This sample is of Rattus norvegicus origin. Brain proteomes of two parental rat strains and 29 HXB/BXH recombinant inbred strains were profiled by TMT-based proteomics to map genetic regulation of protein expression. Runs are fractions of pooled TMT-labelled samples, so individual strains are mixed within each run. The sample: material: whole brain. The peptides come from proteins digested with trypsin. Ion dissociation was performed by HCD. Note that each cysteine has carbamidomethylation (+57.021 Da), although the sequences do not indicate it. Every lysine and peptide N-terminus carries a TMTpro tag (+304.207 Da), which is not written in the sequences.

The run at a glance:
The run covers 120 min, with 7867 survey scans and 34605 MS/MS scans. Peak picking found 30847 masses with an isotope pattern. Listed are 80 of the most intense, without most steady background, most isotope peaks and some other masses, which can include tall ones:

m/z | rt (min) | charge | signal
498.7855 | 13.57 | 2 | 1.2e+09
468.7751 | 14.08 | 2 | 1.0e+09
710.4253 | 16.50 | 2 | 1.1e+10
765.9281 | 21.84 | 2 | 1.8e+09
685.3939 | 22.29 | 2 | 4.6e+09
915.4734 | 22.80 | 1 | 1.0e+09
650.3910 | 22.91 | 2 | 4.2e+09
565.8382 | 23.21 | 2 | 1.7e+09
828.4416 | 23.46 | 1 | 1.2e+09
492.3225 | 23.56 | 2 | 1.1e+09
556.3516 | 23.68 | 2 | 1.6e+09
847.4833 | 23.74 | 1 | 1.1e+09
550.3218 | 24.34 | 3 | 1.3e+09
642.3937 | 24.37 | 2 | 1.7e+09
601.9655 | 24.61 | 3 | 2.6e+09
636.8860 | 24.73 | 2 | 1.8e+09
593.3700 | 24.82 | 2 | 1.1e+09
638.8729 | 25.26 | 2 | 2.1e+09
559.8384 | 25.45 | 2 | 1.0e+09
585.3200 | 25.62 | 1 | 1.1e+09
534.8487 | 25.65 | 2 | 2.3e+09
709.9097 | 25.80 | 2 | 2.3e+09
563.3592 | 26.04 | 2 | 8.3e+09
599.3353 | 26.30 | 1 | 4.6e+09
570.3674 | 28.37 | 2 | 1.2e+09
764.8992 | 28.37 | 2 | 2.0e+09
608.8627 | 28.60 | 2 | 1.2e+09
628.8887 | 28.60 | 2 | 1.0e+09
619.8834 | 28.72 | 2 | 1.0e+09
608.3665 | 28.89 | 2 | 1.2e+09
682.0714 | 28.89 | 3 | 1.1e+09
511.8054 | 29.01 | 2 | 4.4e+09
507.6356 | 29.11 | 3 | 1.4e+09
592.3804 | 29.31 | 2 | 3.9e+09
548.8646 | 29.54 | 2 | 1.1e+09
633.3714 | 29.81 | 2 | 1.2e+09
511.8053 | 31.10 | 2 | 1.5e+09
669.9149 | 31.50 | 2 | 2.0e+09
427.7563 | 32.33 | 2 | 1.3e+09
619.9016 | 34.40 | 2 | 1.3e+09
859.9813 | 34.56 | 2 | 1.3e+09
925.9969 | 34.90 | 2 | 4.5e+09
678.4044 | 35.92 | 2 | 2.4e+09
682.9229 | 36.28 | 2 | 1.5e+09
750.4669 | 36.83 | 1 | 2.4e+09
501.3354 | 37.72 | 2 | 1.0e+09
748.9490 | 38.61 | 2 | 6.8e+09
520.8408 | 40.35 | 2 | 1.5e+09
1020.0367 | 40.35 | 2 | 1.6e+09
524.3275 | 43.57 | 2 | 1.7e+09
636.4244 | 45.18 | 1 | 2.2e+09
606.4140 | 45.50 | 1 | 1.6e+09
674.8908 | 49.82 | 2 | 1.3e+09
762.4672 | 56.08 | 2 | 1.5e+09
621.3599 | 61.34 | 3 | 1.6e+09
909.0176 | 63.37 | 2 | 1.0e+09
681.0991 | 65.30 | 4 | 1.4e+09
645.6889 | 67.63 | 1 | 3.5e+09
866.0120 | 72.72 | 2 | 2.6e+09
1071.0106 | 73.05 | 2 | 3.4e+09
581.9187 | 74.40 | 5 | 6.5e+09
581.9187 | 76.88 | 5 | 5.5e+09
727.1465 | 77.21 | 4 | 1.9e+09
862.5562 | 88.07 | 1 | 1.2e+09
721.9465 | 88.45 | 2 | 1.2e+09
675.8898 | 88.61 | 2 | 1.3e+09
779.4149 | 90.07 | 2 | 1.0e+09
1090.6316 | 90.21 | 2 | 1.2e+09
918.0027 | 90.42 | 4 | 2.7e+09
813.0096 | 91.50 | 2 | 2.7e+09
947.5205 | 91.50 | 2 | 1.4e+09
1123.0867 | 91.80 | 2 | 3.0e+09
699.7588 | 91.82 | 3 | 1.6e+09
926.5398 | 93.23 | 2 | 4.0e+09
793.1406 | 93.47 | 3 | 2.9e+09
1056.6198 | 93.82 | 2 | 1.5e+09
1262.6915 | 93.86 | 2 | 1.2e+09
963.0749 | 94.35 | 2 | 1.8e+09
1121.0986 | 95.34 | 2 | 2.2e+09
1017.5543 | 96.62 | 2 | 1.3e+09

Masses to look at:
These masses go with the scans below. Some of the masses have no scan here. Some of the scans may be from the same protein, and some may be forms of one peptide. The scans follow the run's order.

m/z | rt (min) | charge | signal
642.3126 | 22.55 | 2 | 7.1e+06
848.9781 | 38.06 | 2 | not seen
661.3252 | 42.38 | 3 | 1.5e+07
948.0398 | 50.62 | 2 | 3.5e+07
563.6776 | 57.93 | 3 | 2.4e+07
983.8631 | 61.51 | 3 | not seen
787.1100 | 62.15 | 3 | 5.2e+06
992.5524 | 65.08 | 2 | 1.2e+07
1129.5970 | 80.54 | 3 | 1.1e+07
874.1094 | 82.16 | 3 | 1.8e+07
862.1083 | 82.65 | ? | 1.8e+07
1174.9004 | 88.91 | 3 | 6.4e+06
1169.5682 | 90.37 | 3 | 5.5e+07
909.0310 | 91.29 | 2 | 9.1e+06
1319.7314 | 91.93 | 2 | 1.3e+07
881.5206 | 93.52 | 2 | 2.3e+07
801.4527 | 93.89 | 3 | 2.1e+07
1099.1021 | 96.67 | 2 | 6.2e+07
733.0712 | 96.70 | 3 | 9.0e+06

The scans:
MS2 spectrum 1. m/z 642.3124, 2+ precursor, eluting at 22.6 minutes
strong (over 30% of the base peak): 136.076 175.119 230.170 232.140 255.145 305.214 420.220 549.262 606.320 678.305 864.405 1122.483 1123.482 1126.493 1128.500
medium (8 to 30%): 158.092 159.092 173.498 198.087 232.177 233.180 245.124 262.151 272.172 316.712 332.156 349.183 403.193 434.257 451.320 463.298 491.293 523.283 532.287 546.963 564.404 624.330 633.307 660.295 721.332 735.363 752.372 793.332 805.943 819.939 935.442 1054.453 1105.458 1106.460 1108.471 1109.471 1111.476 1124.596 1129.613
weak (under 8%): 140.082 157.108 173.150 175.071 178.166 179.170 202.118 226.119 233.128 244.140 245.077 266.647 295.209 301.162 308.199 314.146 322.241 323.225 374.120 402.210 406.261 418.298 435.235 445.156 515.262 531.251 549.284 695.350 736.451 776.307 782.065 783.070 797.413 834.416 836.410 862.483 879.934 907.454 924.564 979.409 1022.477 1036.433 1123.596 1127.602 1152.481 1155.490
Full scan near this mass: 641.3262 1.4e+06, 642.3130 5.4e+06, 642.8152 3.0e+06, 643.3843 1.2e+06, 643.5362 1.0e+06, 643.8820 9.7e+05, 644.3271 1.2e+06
Best match: WDEEASSR 0.99
From: 1-phosphatidylinositol 4,5-bisphosphate phosphodiesterase beta-3 (Plcb3, Q99JE6)
Fragment matches: {"y1": 175.119, "y2": 262.151, "y3": 349.183, "y4": 420.220, "y5": 549.262, "y6": 678.305, "y7": 793.332, "b1": 491.293, "b2": 606.320, "b3": 735.363, "b4": 864.405, "b5": 935.442, "b6": 1022.477, "y1-H2O": 157.108, "y1-NH3": 158.092, "y2-H2O": 244.140, "y2-NH3": 245.124, "y3-NH3": 332.156, "y4-H2O": 402.210, "y4-NH3": 403.193, "y5-H2O": 531.251, "y6-H2O": 660.295, "y7-NH3": 776.307, "a1": 463.298, "a4": 836.410, "precursor-H2O^2+": 633.307, "int(DEE)": 374.120, "int(DEEA)": 445.156, "imm W": 159.092, "intact tag": 305.214}

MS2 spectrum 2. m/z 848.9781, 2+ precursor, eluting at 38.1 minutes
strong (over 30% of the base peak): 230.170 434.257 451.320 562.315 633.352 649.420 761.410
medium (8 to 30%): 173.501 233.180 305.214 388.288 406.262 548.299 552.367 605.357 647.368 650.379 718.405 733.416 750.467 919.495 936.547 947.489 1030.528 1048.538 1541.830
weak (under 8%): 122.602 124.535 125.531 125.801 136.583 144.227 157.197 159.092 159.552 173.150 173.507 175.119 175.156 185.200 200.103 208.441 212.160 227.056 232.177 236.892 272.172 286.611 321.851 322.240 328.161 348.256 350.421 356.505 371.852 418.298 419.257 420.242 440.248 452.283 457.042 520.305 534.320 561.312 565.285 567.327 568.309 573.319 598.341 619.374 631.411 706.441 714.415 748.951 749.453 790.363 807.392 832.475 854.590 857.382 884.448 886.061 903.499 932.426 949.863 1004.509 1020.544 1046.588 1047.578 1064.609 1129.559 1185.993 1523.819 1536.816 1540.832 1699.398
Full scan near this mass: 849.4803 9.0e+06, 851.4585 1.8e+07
Best match: EQAQWTPTK 0.99
From: Centrosomal protein 170 (Cep170, A0A0G2K315)
Fragment matches: {"y1": 451.320, "y2": 552.367, "y3": 649.420, "y4": 750.467, "y5": 936.547, "y6": 1064.609, "b1": 434.257, "b2": 562.315, "b3": 633.352, "b4": 761.410, "b5": 947.489, "b6": 1048.538, "y3-H2O": 631.411, "y6-H2O": 1046.588, "y6-NH3": 1047.578, "b6-H2O": 1030.528, "a1": 406.262, "a2": 534.320, "a3": 605.357, "a4": 733.416, "a5": 919.495, "a6": 1020.544, "int(QA)": 200.103, "int(QAQ)": 328.161, "imm W": 159.092, "intact tag": 305.214}

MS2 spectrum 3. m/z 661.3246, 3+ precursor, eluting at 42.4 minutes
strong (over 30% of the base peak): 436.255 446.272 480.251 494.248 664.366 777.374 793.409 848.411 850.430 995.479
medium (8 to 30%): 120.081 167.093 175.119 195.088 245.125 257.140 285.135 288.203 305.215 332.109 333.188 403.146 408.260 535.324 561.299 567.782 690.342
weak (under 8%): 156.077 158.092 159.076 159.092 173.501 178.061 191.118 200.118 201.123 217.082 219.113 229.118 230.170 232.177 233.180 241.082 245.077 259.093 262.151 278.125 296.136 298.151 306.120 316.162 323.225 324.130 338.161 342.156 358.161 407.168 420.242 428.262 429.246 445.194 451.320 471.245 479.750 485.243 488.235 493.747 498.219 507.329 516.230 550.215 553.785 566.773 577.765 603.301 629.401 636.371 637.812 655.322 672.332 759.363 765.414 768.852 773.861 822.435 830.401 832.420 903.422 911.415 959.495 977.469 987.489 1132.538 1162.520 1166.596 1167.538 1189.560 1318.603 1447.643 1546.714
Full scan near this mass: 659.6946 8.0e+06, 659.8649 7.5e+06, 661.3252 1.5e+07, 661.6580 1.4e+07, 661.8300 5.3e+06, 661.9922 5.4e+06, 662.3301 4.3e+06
Best match: MVEEGHFASEDIASR 0.99
From: Spectrin alpha chain, erythrocytic 1 (Spta1, D4A678)
Fragment matches: {"y1": 175.119, "y2": 262.151, "y3": 333.188, "y4": 446.272, "y5": 561.299, "y6": 690.342, "y7": 777.374, "y8": 848.411, "y9": 995.479, "y10": 1132.538, "y10^2+": 566.773, "y11": 1189.560, "y12": 1318.603, "y13": 1447.643, "y14": 1546.714, "y14^2+": 773.861, "b1": 436.255, "b2": 535.324, "b3": 664.366, "b4": 793.409, "b5": 850.430, "b6": 987.489, "b6^2+": 494.248, "b7^2+": 567.782, "b8^2+": 603.301, "b11^2+": 768.852, "y1-NH3": 158.092, "y2-NH3": 245.125, "y3-NH3": 316.162, "y4-H2O": 428.262, "y4-NH3": 429.246, "y6-H2O": 672.332, "y7-H2O": 759.363, "y8-H2O": 830.401, "y9-H2O": 977.469, "b5-H2O": 832.420, "b6-H2O^2+": 485.243, "b9-H2O^2+": 637.812, "a1": 408.260, "a2": 507.329, "a3": 636.371, "a4": 765.414, "a5": 822.435, "a6": 959.495, "precursor-H2O^3+": 655.322, "int(AS)": 159.076, "int(GH-CO)": 167.093, "int(FA-CO)": 191.118, "int(GH)": 195.088, "int(VE-CO)": 201.123, "int(SE)": 217.082, "int(FA)": 219.113, "int(VE)": 229.118, "int(EE-H2O)": 241.082, "int(ED)": 245.077, "int(HF-CO)": 257.140, "int(EE)": 259.093, "int(HF)": 285.135, "int(EGH-H2O)": 306.120, "int(EGH)": 324.130, "int(SED)": 332.109, "int(GHF)": 342.156, "int(VEE)": 358.161, "int(ASED)": 403.146, "int(SEDI)": 445.194, "imm F": 120.081, "intact tag": 305.215}

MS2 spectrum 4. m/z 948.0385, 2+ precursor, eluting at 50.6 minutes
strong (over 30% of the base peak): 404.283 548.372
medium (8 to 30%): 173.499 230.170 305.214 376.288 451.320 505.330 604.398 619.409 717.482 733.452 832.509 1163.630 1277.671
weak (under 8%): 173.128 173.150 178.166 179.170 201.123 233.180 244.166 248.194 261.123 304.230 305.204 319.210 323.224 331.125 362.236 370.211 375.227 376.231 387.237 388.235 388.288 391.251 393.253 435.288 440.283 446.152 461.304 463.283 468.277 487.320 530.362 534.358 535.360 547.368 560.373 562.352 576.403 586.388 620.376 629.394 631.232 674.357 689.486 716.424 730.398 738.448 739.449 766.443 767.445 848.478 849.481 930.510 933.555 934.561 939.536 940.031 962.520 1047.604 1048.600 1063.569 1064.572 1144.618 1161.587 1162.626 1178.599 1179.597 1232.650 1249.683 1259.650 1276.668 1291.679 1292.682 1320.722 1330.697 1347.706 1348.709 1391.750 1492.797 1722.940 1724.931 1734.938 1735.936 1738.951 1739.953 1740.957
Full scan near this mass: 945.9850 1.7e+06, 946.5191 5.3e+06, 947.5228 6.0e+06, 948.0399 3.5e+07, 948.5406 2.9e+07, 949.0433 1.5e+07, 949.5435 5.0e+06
Best match: VTVLDTNDNAPK 0.99
From: Protocadherin 1 (Pcdh1, A0A8I5XVV3)
Fragment matches: {"y1": 451.320, "y2": 548.372, "y3": 619.409, "y4": 733.452, "y5": 848.478, "y6": 962.520, "y7": 1063.569, "y8": 1178.599, "y9": 1291.679, "b1": 404.283, "b2": 505.330, "b3": 604.398, "b4": 717.482, "b5": 832.509, "b6": 933.555, "b7": 1047.604, "b8": 1162.626, "b9": 1276.668, "b10": 1347.706, "y2-H2O": 530.362, "y4-NH3": 716.424, "b2-H2O": 487.320, "b3-H2O": 586.388, "b8-H2O": 1144.618, "b9-NH3": 1259.650, "a1": 376.288, "a3": 576.403, "a4": 689.486, "int(TV-CO)": 173.128, "int(TV)": 201.123, "int(DTN)": 331.125, "int(DTND)": 446.152, "intact tag": 305.214, "y5 M+1": 849.481, "b6 M+1": 934.561, "y7 M+1": 1064.572}

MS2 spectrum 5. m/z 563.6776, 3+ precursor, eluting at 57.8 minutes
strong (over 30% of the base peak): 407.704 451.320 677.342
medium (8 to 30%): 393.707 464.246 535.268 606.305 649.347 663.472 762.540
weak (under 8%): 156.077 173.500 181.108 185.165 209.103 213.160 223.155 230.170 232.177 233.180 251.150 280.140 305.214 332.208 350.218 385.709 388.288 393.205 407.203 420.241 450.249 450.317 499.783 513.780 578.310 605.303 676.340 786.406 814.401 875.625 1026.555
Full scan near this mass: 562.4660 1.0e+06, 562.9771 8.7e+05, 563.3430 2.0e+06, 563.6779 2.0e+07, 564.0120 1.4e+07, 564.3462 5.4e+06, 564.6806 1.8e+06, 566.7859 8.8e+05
Best match: DDAAHLVVLK 0.99
From: CCM2 scaffold protein (Ccm2, A0A8I5ZT10)
Fragment matches: {"y1": 451.320, "y3": 663.472, "y4": 762.540, "y5": 875.625, "b1": 420.241, "b2": 535.268, "b3": 606.305, "b4": 677.342, "b5": 814.401, "b5^2+": 407.704, "b6^2+": 464.246, "b7": 1026.555, "b7^2+": 513.780, "a3": 578.310, "a4": 649.347, "a5": 786.406, "int(AH-CO)": 181.108, "int(LV-CO)": 185.165, "int(AH)": 209.103, "int(LV)": 213.160, "int(HL-CO)": 223.155, "int(HL)": 251.150, "int(AAH)": 280.140, "int(HLV)": 350.218, "intact tag": 305.214}

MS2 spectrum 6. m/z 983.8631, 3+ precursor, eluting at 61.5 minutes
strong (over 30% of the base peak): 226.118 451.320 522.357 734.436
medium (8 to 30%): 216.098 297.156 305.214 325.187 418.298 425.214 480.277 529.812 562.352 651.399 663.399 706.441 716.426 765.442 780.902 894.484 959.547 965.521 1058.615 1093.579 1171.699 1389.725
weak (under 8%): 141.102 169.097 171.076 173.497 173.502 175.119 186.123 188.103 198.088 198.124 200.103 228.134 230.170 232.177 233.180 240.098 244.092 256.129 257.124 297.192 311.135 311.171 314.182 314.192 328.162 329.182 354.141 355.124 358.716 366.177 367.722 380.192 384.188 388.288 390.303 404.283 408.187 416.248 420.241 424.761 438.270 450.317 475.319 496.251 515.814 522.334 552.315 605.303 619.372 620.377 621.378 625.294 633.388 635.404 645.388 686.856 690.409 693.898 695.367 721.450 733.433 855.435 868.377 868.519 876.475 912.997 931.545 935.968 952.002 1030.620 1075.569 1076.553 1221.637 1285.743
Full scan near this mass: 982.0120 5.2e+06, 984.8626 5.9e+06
Best match: LGSTAPQVLNTSSPAQQAENEAK 0.99
From: NSFL1 cofactor p47 (Nsfl1c, O35987)
Fragment matches: {"y1": 451.320, "y2": 522.357, "y3": 651.399, "y4": 765.442, "y5": 894.484, "y6": 965.521, "y7": 1093.579, "y8": 1221.637, "y10": 1389.725, "y10^2+": 695.367, "b1": 418.298, "b2": 475.319, "b3": 562.352, "b4": 663.399, "b5": 734.436, "b7": 959.547, "b8": 1058.615, "b9": 1171.699, "b10": 1285.743, "y3-H2O": 633.388, "y5-H2O": 876.475, "y7-H2O": 1075.569, "y7-NH3": 1076.553, "y10-NH3^2+": 686.856, "b4-H2O": 645.388, "b5-H2O": 716.426, "a1": 390.303, "a4": 635.404, "a5": 706.441, "a8": 1030.620, "int(AP-CO)": 141.102, "int(AP)": 169.097, "int(NT-CO)": 188.103, "int(NT-H2O)": 198.088, "int(PQ-CO)": 198.124, "int(AQ)": 200.103, "int(NT)": 216.098, "int(PQ)": 226.118, "int(QV)": 228.134, "int(EN)": 244.092, "int(SPA)": 256.129, "int(QQ)": 257.124, "int(APQ)": 297.156, "int(LNT-H2O)": 311.171, "int(PQV)": 325.187, "int(AQQ)": 328.162, "int(LNT)": 329.182, "int(SPAQ)": 384.188, "int(PAQQ)": 425.214, "int(PQVL)": 438.270, "int(PAQQA)": 496.251, "int(PQVLN)": 552.315, "int(PAQQAE)": 625.294, "intact tag": 305.214}

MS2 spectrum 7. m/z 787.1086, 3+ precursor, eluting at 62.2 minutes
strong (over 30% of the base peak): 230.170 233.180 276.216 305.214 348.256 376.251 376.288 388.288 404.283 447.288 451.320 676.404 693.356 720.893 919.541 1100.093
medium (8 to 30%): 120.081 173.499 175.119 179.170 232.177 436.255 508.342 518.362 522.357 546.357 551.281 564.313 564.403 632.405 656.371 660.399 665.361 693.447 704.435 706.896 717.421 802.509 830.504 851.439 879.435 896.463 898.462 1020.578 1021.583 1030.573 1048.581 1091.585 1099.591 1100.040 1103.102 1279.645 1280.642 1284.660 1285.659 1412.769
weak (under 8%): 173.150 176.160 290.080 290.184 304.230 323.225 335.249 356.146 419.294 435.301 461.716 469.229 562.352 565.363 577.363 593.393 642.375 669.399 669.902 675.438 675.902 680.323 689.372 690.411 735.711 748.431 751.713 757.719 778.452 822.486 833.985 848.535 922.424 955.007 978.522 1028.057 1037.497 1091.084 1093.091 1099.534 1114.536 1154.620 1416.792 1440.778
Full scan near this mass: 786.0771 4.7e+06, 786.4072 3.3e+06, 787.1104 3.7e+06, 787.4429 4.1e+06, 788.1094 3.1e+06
Best match: VCEWKEPEELK 0.99
From: Cysteine sulfinic acid decarboxylase (Csad, Q64611)
Fragment matches: {"y1": 451.320, "y2": 564.403, "y3": 693.447, "y4": 822.486, "y5": 919.541, "y6": 1048.581, "y8^2+": 833.985, "y10^2+": 978.522, "b1": 404.283, "b2": 564.313, "b3": 693.356, "b4": 879.435, "b5^2+": 656.371, "b6": 1440.778, "b6^2+": 720.893, "b9^2+": 898.462, "b10^2+": 955.007, "y3-H2O": 675.438, "y6-H2O": 1030.573, "a1": 376.288, "a3": 665.361, "a4": 851.439, "int(EPE)": 356.146, "int(PEEL)": 469.229, "int(EWK)": 748.431, "intact tag": 305.214}

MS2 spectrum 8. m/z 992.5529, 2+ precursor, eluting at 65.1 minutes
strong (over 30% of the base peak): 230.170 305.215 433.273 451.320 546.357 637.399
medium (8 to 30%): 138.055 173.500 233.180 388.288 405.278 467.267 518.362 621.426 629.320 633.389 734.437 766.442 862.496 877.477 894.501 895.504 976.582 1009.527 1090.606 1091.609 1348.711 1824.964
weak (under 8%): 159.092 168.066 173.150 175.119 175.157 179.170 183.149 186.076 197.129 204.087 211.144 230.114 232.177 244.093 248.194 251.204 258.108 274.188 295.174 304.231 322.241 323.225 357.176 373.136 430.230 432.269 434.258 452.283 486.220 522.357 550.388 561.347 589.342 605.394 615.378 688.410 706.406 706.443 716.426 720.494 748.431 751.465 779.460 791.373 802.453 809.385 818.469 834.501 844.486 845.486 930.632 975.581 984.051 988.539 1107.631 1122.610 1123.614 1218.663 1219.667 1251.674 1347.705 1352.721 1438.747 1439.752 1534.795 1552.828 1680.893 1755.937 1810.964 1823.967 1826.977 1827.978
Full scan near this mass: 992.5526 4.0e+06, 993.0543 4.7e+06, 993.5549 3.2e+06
Best match: QISTQLDQEWK 0.99
From: Kalirin (Kalrn, P97924)
Fragment matches: {"y1": 451.320, "y2": 637.399, "y3": 766.442, "y4": 894.501, "y5": 1009.527, "y6": 1122.610, "y9": 1438.747, "b1": 433.273, "b2": 546.357, "b3": 633.389, "b4": 734.437, "b5": 862.496, "b6": 975.581, "b7": 1090.606, "b8": 1218.663, "b9": 1347.705, "y3-H2O": 748.431, "y4-NH3": 877.477, "y10-NH3": 1534.795, "b3-H2O": 615.378, "b4-H2O": 716.426, "b5-H2O": 844.486, "a1": 405.278, "a2": 518.362, "a3": 605.394, "a4": 706.443, "a5": 834.501, "int(TQ)": 230.114, "int(DQ)": 244.093, "int(QE)": 258.108, "int(QLD)": 357.176, "int(DQE)": 373.136, "int(ISTQ)": 430.230, "int(LDQE)": 486.220, "imm W": 159.092, "intact tag": 305.215, "y4 M+1": 895.504, "b7 M+1": 1091.609, "y6 M+1": 1123.614, "b8 M+1": 1219.667}

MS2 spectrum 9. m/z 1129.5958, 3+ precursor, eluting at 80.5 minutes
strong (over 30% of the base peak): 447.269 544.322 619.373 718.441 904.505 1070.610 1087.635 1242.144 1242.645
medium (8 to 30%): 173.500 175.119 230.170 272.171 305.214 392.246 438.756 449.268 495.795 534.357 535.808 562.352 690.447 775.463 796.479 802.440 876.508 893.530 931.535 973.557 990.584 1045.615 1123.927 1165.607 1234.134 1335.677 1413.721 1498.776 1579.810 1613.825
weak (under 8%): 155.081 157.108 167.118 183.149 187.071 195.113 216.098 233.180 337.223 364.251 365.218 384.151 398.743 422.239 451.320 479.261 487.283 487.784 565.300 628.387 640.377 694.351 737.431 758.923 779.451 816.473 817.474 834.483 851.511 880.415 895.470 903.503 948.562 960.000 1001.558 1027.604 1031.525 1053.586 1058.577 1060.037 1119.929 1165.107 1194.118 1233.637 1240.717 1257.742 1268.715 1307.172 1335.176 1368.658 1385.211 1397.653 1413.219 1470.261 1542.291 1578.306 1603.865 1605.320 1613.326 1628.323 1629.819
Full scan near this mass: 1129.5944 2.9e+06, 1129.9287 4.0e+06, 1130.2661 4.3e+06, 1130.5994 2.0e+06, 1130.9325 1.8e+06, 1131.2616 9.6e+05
Best match: SGLGVGEPGPLGGSGAGESQMGLPPPPASLRPR 0.99
From: PDZ domain-containing protein GIPC1 (Gipc1, Q9Z254)
Fragment matches: {"y1": 175.119, "y2": 272.171, "y5": 628.387, "y7": 796.479, "y7^2+": 398.743, "y8": 893.530, "y8^2+": 447.269, "y9": 990.584, "y9^2+": 495.795, "y10": 1087.635, "y10^2+": 544.322, "y12": 1257.742, "y14^2+": 758.923, "y15": 1603.865, "y15^2+": 802.440, "y17^2+": 895.470, "y21^2+": 1031.525, "y22^2+": 1060.037, "y24^2+": 1165.107, "y26^2+": 1242.144, "y28^2+": 1335.176, "y30^2+": 1413.219, "b1": 392.246, "b2": 449.268, "b3": 562.352, "b4": 619.373, "b5": 718.441, "b6": 775.463, "b7": 904.505, "b8": 1001.558, "b9": 1058.577, "b11": 1268.715, "y1-H2O": 157.108, "y7-NH3": 779.451, "y8-NH3": 876.508, "y8-NH3^2+": 438.756, "y9-NH3": 973.557, "y9-NH3^2+": 487.283, "y10-NH3": 1070.610, "y10-NH3^2+": 535.808, "y12-NH3": 1240.717, "y26-NH3^2+": 1233.637, "a1": 364.251, "a3": 534.357, "a5": 690.447, "precursor-NH3^3+": 1123.927, "int(PG)": 155.081, "int(PP-CO)": 167.118, "int(GE)": 187.071, "int(PP)": 195.113, "int(SQ)": 216.098, "int(PGPL)": 365.218, "int(PGPLG)": 422.239, "int(PGPLGG)": 479.261, "intact tag": 305.214, "y9-NH3^2+ M+1": 487.784, "y24^2+ M+1": 1165.607, "y26-NH3^2+ M+1": 1234.134, "y26^2+ M+1": 1242.645, "y30^2+ M+1": 1413.721}

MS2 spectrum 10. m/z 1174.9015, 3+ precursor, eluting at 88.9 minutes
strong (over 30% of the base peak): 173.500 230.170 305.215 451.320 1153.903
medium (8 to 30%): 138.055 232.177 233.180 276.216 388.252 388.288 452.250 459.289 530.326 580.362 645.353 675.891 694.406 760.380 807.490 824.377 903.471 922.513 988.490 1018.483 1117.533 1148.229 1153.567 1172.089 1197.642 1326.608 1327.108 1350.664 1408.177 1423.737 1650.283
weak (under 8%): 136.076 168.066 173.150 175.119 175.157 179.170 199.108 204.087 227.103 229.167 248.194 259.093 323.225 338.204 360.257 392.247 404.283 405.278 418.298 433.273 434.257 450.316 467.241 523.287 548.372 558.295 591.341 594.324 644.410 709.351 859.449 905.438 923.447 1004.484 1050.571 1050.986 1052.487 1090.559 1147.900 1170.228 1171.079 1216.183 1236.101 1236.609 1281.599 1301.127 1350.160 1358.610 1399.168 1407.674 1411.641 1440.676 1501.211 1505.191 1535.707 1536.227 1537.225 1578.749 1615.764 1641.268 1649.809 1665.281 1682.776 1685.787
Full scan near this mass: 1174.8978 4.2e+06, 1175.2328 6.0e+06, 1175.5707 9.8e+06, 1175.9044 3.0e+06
Best match: M[Oxidation]AADDVEEYMIERPEPEFQDLNEK 0.99
From: Programmed cell death protein 10 (Pdcd10, Q6NX65)
Fragment matches: {"y1": 451.320, "y2": 580.362, "y3": 694.406, "y4": 807.490, "y5": 922.513, "y6": 1050.571, "y7": 1197.642, "y9": 1423.737, "y12^2+": 903.471, "y17^2+": 1236.101, "y19^2+": 1350.160, "y20^2+": 1407.674, "y23^2+": 1536.227, "b1": 452.250, "b2": 523.287, "b3": 594.324, "b4": 709.351, "b5": 824.377, "b6": 923.447, "b7": 1052.487, "b20^2+": 1358.610, "y20-NH3^2+": 1399.168, "b2-CH4SO": 459.289, "b3-CH4SO": 530.326, "b4-CH4SO": 645.353, "b5-CH4SO": 760.380, "b6-CH4SO": 859.449, "b6-H2O": 905.438, "b7-CH4SO": 988.490, "b8-CH4SO": 1117.533, "b10-CH4SO": 1411.641, "precursor-CH4SO^3+": 1153.567, "imm Y": 136.076, "intact tag": 305.215, "y17^2+ M+1": 1236.609, "y19^2+ M+1": 1350.664, "y20^2+ M+1": 1408.177}

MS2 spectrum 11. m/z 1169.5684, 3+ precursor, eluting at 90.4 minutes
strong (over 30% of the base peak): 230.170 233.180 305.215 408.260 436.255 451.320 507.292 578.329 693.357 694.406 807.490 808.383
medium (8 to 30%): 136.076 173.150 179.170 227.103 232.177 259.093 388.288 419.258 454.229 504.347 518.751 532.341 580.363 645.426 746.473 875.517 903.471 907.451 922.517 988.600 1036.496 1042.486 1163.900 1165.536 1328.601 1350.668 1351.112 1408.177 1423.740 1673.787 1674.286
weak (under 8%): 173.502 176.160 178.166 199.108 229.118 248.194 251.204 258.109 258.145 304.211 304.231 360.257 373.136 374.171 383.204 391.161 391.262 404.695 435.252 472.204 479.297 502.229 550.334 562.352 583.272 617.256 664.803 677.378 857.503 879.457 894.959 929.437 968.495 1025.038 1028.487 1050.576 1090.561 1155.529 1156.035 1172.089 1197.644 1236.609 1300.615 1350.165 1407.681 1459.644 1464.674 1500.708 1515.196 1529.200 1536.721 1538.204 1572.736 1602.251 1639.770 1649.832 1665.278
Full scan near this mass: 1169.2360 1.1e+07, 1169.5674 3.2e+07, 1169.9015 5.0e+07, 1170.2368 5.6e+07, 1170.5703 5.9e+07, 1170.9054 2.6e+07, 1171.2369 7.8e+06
Relative to scan 10, this peptide measures about 16.00 Da lighter. Shared peaks include scan 10's y4, y5, y6, y7, y9, y12^2+, y19^2+ and y20^2+. Shifted by that mass: scan 10's b1 to 436.255, b2 to 507.292, b3 to 578.329, b4 to 693.357, b5 to 808.383.
Best match: MAADDVEEYMIERPEPEFQDLNEK 0.99
From: Programmed cell death protein 10 (Pdcd10, Q6NX65)
Fragment matches: {"y1": 451.320, "y2": 580.363, "y3": 694.406, "y4": 807.490, "y5": 922.517, "y6": 1050.576, "y7": 1197.644, "y9": 1423.740, "y11": 1649.832, "y12^2+": 903.471, "y19^2+": 1350.165, "y20^2+": 1407.681, "y22^2+": 1500.708, "b1": 436.255, "b2": 507.292, "b3": 578.329, "b4": 693.357, "b5": 808.383, "b6": 907.451, "b7": 1036.496, "b8": 1165.536, "b9": 1328.601, "b10": 1459.644, "b11": 1572.736, "b13^2+": 929.437, "b15^2+": 1042.486, "b17^2+": 1155.529, "y2-H2O": 562.352, "y3-NH3": 677.378, "y12-NH3^2+": 894.959, "a1": 408.260, "a2": 479.297, "a3": 550.334, "a6": 879.457, "precursor-NH3^3+": 1163.900, "int(PE-CO)": 199.108, "int(PE)": 227.103, "int(VE)": 229.118, "int(AAD)": 258.109, "int(EE)": 259.093, "int(AADD)": 373.136, "int(MIE)": 374.171, "int(ERP)": 383.204, "int(FQD)": 391.161, "int(DLNE)": 472.204, "int(PEFQ)": 502.229, "int(PEFQD)": 617.256, "imm Y": 136.076, "intact tag": 305.215, "b17^2+ M+1": 1156.035, "y19^2+ M+1": 1350.668, "y20^2+ M+1": 1408.177}

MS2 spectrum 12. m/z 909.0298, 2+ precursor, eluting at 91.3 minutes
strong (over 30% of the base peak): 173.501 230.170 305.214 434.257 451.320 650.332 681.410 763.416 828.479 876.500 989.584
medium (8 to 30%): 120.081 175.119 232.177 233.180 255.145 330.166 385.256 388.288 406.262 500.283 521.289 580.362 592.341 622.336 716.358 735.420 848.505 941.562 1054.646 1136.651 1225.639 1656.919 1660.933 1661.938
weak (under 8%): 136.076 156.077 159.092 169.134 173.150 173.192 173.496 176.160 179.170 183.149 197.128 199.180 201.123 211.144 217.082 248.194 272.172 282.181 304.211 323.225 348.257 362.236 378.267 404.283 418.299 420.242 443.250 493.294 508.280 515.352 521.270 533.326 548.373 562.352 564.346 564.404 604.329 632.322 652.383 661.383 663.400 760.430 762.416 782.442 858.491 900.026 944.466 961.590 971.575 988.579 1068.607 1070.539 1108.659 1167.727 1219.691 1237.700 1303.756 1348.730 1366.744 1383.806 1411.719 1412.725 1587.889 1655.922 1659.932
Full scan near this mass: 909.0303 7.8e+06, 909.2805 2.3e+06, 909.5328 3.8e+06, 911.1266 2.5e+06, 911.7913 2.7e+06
Best match: ESELLLFTEK 0.99
From: Ccdc186 (Ccdc186, A0ABZ3NNW6)
Fragment matches: {"y1": 451.320, "y2": 580.362, "y3": 681.410, "y4": 828.479, "y5": 941.562, "y6": 1054.646, "y7": 1167.727, "y9": 1383.806, "b1": 434.257, "b2": 521.289, "b3": 650.332, "b4": 763.416, "b5": 876.500, "b6": 989.584, "b7": 1136.651, "b8": 1237.700, "b9": 1366.744, "y2-H2O": 562.352, "y3-H2O": 663.400, "b3-H2O": 632.322, "b5-H2O": 858.491, "b6-H2O": 971.575, "b8-H2O": 1219.691, "b9-H2O": 1348.730, "a1": 406.262, "a2": 493.294, "a3": 622.336, "a4": 735.420, "a5": 848.505, "a6": 961.590, "a7": 1108.659, "precursor-H2O^2+": 900.026, "int(SE)": 217.082, "int(SEL)": 330.166, "int(SELL)": 443.250, "imm F": 120.081, "intact tag": 305.214}
Probable second peptide in the scan: TWPAIIDTDDLPR/2 at m/z 908.99, with y1 175.119, y2 272.172, y3 385.256, y4 500.283, b2 592.341, y6 716.358, b4 760.430, y8 944.466, y11 1225.639, y12 1411.719

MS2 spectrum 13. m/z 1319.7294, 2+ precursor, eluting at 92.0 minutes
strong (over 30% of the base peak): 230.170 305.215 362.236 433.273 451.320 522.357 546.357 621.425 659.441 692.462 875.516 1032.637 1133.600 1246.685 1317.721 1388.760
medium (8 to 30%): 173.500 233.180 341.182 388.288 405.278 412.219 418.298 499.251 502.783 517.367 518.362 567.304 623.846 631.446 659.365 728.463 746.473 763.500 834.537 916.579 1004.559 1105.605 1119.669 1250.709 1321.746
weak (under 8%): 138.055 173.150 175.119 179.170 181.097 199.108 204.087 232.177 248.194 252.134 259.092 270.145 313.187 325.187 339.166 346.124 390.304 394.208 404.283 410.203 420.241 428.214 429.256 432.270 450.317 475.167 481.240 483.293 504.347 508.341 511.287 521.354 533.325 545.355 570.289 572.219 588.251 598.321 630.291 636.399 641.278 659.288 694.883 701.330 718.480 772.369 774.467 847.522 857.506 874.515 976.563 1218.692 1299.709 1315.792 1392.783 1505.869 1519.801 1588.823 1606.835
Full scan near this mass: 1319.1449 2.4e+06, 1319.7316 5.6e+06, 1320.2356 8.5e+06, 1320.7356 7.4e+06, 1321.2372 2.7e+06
Best match: GAILSEEELAAMSPTAAAVAK 0.99
From: Nucleoprotein TPR (Tpr, F1MA98)
Fragment matches: {"y1": 451.320, "y2": 522.357, "y3": 621.425, "y4": 692.462, "y5": 763.500, "y6": 834.537, "y8": 1032.637, "y9": 1119.669, "y10": 1250.709, "y11": 1321.746, "y12": 1392.783, "y13": 1505.869, "b1": 362.236, "b2": 433.273, "b3": 546.357, "b4": 659.441, "b5": 746.473, "b6": 875.516, "b7": 1004.559, "b8": 1133.600, "b9": 1246.685, "b10": 1317.721, "b11": 1388.760, "b12": 1519.801, "b13": 1606.835, "y2-H2O": 504.347, "b5-H2O": 728.463, "b6-H2O": 857.506, "b10-H2O": 1299.709, "b13-H2O": 1588.823, "a2": 405.278, "a3": 518.362, "a4": 631.446, "a5": 718.480, "a6": 847.522, "a7": 976.563, "a8": 1105.605, "a9": 1218.692, "int(PT-H2O)": 181.097, "int(PT)": 199.108, "int(PTA-H2O)": 252.134, "int(EE)": 259.092, "int(PTA)": 270.145, "int(AAAV)": 313.187, "int(PTAA)": 341.182, "int(SEE)": 346.124, "int(PTAAA)": 412.219, "int(SEEE)": 475.167, "int(PTAAAV)": 511.287, "intact tag": 305.215}

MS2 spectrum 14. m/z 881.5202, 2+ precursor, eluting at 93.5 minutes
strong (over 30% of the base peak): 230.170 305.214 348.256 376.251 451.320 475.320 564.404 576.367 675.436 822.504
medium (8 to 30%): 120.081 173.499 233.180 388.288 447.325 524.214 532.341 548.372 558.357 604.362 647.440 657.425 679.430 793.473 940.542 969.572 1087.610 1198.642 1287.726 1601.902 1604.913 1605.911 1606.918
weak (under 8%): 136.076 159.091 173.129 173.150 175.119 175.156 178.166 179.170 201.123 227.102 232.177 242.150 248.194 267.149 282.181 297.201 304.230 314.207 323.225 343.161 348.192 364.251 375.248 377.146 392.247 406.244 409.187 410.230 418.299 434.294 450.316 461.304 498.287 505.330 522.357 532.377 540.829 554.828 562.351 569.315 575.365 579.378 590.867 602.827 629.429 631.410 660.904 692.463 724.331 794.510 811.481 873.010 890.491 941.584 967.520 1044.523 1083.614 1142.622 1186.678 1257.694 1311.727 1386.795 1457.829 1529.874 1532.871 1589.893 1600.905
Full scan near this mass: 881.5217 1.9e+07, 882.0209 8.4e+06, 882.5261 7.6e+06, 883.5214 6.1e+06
Best match: AVTVFFNDIK 0.99
From: Monocarboxylate transporter 2 (Slc16a7, Q63344)
Fragment matches: {"y1": 451.320, "y2": 564.404, "y3": 679.430, "y4": 793.473, "y5": 940.542, "y6": 1087.610, "y7": 1186.678, "y8": 1287.726, "y9": 1386.795, "b1": 376.251, "b2": 475.320, "b3": 576.367, "b4": 675.436, "b5": 822.504, "b6": 969.572, "b7": 1083.614, "b8": 1198.642, "b9": 1311.727, "y1-NH3": 434.294, "b3-H2O": 558.357, "b4-H2O": 657.425, "a1": 348.256, "a2": 447.325, "a3": 548.372, "a4": 647.440, "a5": 794.510, "a6": 941.584, "precursor-NH3^2+": 873.010, "int(VT-CO)": 173.129, "int(VT)": 201.123, "int(NDI)": 343.161, "int(TVF)": 348.192, "int(FND)": 377.146, "int(FFN)": 409.187, "int(FFND)": 524.214, "imm F": 120.081, "intact tag": 305.214}

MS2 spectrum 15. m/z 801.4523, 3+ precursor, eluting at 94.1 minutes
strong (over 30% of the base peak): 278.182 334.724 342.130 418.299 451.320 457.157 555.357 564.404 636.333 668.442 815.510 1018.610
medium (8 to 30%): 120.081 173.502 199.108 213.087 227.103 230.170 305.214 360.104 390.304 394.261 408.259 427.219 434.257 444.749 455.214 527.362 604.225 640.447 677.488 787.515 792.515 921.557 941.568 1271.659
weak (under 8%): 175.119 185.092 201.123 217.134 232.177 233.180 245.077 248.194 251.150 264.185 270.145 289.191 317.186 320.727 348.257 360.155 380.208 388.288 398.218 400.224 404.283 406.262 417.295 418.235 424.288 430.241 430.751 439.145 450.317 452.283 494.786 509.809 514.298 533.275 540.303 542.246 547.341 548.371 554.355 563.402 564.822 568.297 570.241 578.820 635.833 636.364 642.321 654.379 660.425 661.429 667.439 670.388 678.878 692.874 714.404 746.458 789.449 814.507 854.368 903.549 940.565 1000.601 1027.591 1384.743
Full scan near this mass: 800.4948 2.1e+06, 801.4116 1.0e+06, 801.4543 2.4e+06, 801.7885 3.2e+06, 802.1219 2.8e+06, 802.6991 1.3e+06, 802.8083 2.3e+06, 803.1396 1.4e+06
Best match: LHLFPDEDIPEDILK 0.99
From: Large ribosomal subunit protein uL13m (Mrpl13, F7FDQ1)
Fragment matches: {"y1": 451.320, "y2": 564.404, "y3": 677.488, "y4": 792.515, "y5": 921.557, "y6": 1018.610, "y6^2+": 509.809, "b1": 418.299, "b2": 555.357, "b2^2+": 278.182, "b3": 668.442, "b3^2+": 334.724, "b4": 815.510, "b4^2+": 408.259, "b6": 1027.591, "b6^2+": 514.298, "b7^2+": 578.820, "b8": 1271.659, "b8^2+": 636.333, "b9": 1384.743, "b9^2+": 692.874, "y5-H2O": 903.549, "y6-H2O": 1000.601, "a1": 390.304, "a2": 527.362, "a3": 640.447, "a4": 787.515, "int(PD-CO)": 185.092, "int(PE-CO)": 199.108, "int(PD)": 213.087, "int(PE)": 227.103, "int(DE)": 245.077, "int(HL)": 251.150, "int(PDE)": 342.130, "int(DED)": 360.104, "int(FPD)": 360.155, "int(HLF)": 398.218, "int(EDIP)": 455.214, "int(PDED)": 457.157, "int(PEDIL)": 568.297, "int(PDEDI)": 570.241, "imm F": 120.081, "intact tag": 305.214}

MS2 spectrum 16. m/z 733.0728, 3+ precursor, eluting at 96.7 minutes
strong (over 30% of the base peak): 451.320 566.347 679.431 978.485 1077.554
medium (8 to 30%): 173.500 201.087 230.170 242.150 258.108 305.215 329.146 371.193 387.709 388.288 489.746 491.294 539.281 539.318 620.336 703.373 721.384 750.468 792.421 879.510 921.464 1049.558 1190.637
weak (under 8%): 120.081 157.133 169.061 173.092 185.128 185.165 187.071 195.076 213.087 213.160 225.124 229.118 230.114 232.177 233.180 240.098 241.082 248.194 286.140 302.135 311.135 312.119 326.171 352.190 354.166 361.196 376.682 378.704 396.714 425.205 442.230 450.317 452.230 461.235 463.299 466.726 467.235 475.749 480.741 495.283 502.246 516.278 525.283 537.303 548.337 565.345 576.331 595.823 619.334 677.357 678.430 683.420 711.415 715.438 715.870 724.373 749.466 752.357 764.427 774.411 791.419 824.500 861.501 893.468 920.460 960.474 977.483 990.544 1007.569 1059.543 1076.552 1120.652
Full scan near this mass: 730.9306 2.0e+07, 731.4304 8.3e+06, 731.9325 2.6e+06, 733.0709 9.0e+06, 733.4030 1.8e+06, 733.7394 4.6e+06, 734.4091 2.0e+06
Best match: WETAEGVLQEALDK 0.99
From: Coatomer subunit epsilon (Cope, A6KA59)
Fragment matches: {"y1": 451.320, "y2": 566.347, "y3": 679.431, "y4": 750.468, "y5": 879.510, "y6": 1007.569, "y7": 1120.652, "b1": 491.294, "b2": 620.336, "b3": 721.384, "b4": 792.421, "b5": 921.464, "b6": 978.485, "b7": 1077.554, "b8": 1190.637, "y2-H2O": 548.337, "y5-H2O": 861.501, "y6-NH3": 990.544, "y6-H2O^2+": 495.283, "b3-H2O": 703.373, "b4-H2O": 774.411, "b6-H2O": 960.474, "b7-H2O": 1059.543, "a1": 463.299, "a4": 764.427, "a5": 893.468, "a7": 1049.558, "int(AL-CO)": 157.133, "int(EG-H2O)": 169.061, "int(TA)": 173.092, "int(AL)": 185.128, "int(VL-CO)": 185.165, "int(EG)": 187.071, "int(AE)": 201.087, "int(VL)": 213.160, "int(LD)": 229.118, "int(QE-CO)": 230.114, "int(QE-H2O)": 240.098, "int(LQ)": 242.150, "int(QE)": 258.108, "int(EGV)": 286.140, "int(ETA)": 302.135, "int(QEA-H2O)": 311.135, "int(QEA)": 329.146, "int(LQE)": 371.193, "int(LQEA)": 442.230, "intact tag": 305.215}

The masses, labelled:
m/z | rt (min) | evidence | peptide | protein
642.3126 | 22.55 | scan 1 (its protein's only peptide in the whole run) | WDEEASSR | Plcb3 (rests on one peptide)
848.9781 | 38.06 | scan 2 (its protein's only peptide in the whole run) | EQAQWTPTK | Cep170 (rests on one peptide)
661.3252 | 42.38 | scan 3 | MVEEGHFASEDIASR | Spta1
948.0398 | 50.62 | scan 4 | VTVLDTNDNAPK | Pcdh1
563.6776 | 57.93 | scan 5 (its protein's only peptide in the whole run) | DDAAHLVVLK | Ccm2 (rests on one peptide)
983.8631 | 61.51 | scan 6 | LGSTAPQVLNTSSPAQQAENEAK | Nsfl1c
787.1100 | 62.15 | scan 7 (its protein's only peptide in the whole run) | VCEWKEPEELK | Csad (rests on one peptide)
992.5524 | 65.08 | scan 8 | QISTQLDQEWK | Kalrn
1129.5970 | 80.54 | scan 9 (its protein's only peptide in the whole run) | SGLGVGEPGPLGGSGAGESQMGLPPPPASLRPR | Gipc1 (rests on one peptide)
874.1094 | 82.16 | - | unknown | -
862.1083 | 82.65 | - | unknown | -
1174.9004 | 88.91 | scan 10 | M[Oxidation]AADDVEEYMIERPEPEFQDLNEK | Pdcd10
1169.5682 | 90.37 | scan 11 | MAADDVEEYMIERPEPEFQDLNEK | Pdcd10
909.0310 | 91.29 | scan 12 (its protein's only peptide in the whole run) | ESELLLFTEK | Ccdc186 (rests on one peptide)
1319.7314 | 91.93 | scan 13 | GAILSEEELAAMSPTAAAVAK | Tpr
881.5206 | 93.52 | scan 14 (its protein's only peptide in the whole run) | AVTVFFNDIK | Slc16a7 (rests on one peptide)
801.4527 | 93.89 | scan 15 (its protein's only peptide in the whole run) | LHLFPDEDIPEDILK | Mrpl13 (rests on one peptide)
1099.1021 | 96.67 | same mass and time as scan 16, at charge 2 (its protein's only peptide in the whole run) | WETAEGVLQEALDK | Cope (rests on one peptide)
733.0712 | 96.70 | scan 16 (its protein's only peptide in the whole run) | WETAEGVLQEALDK | Cope (rests on one peptide)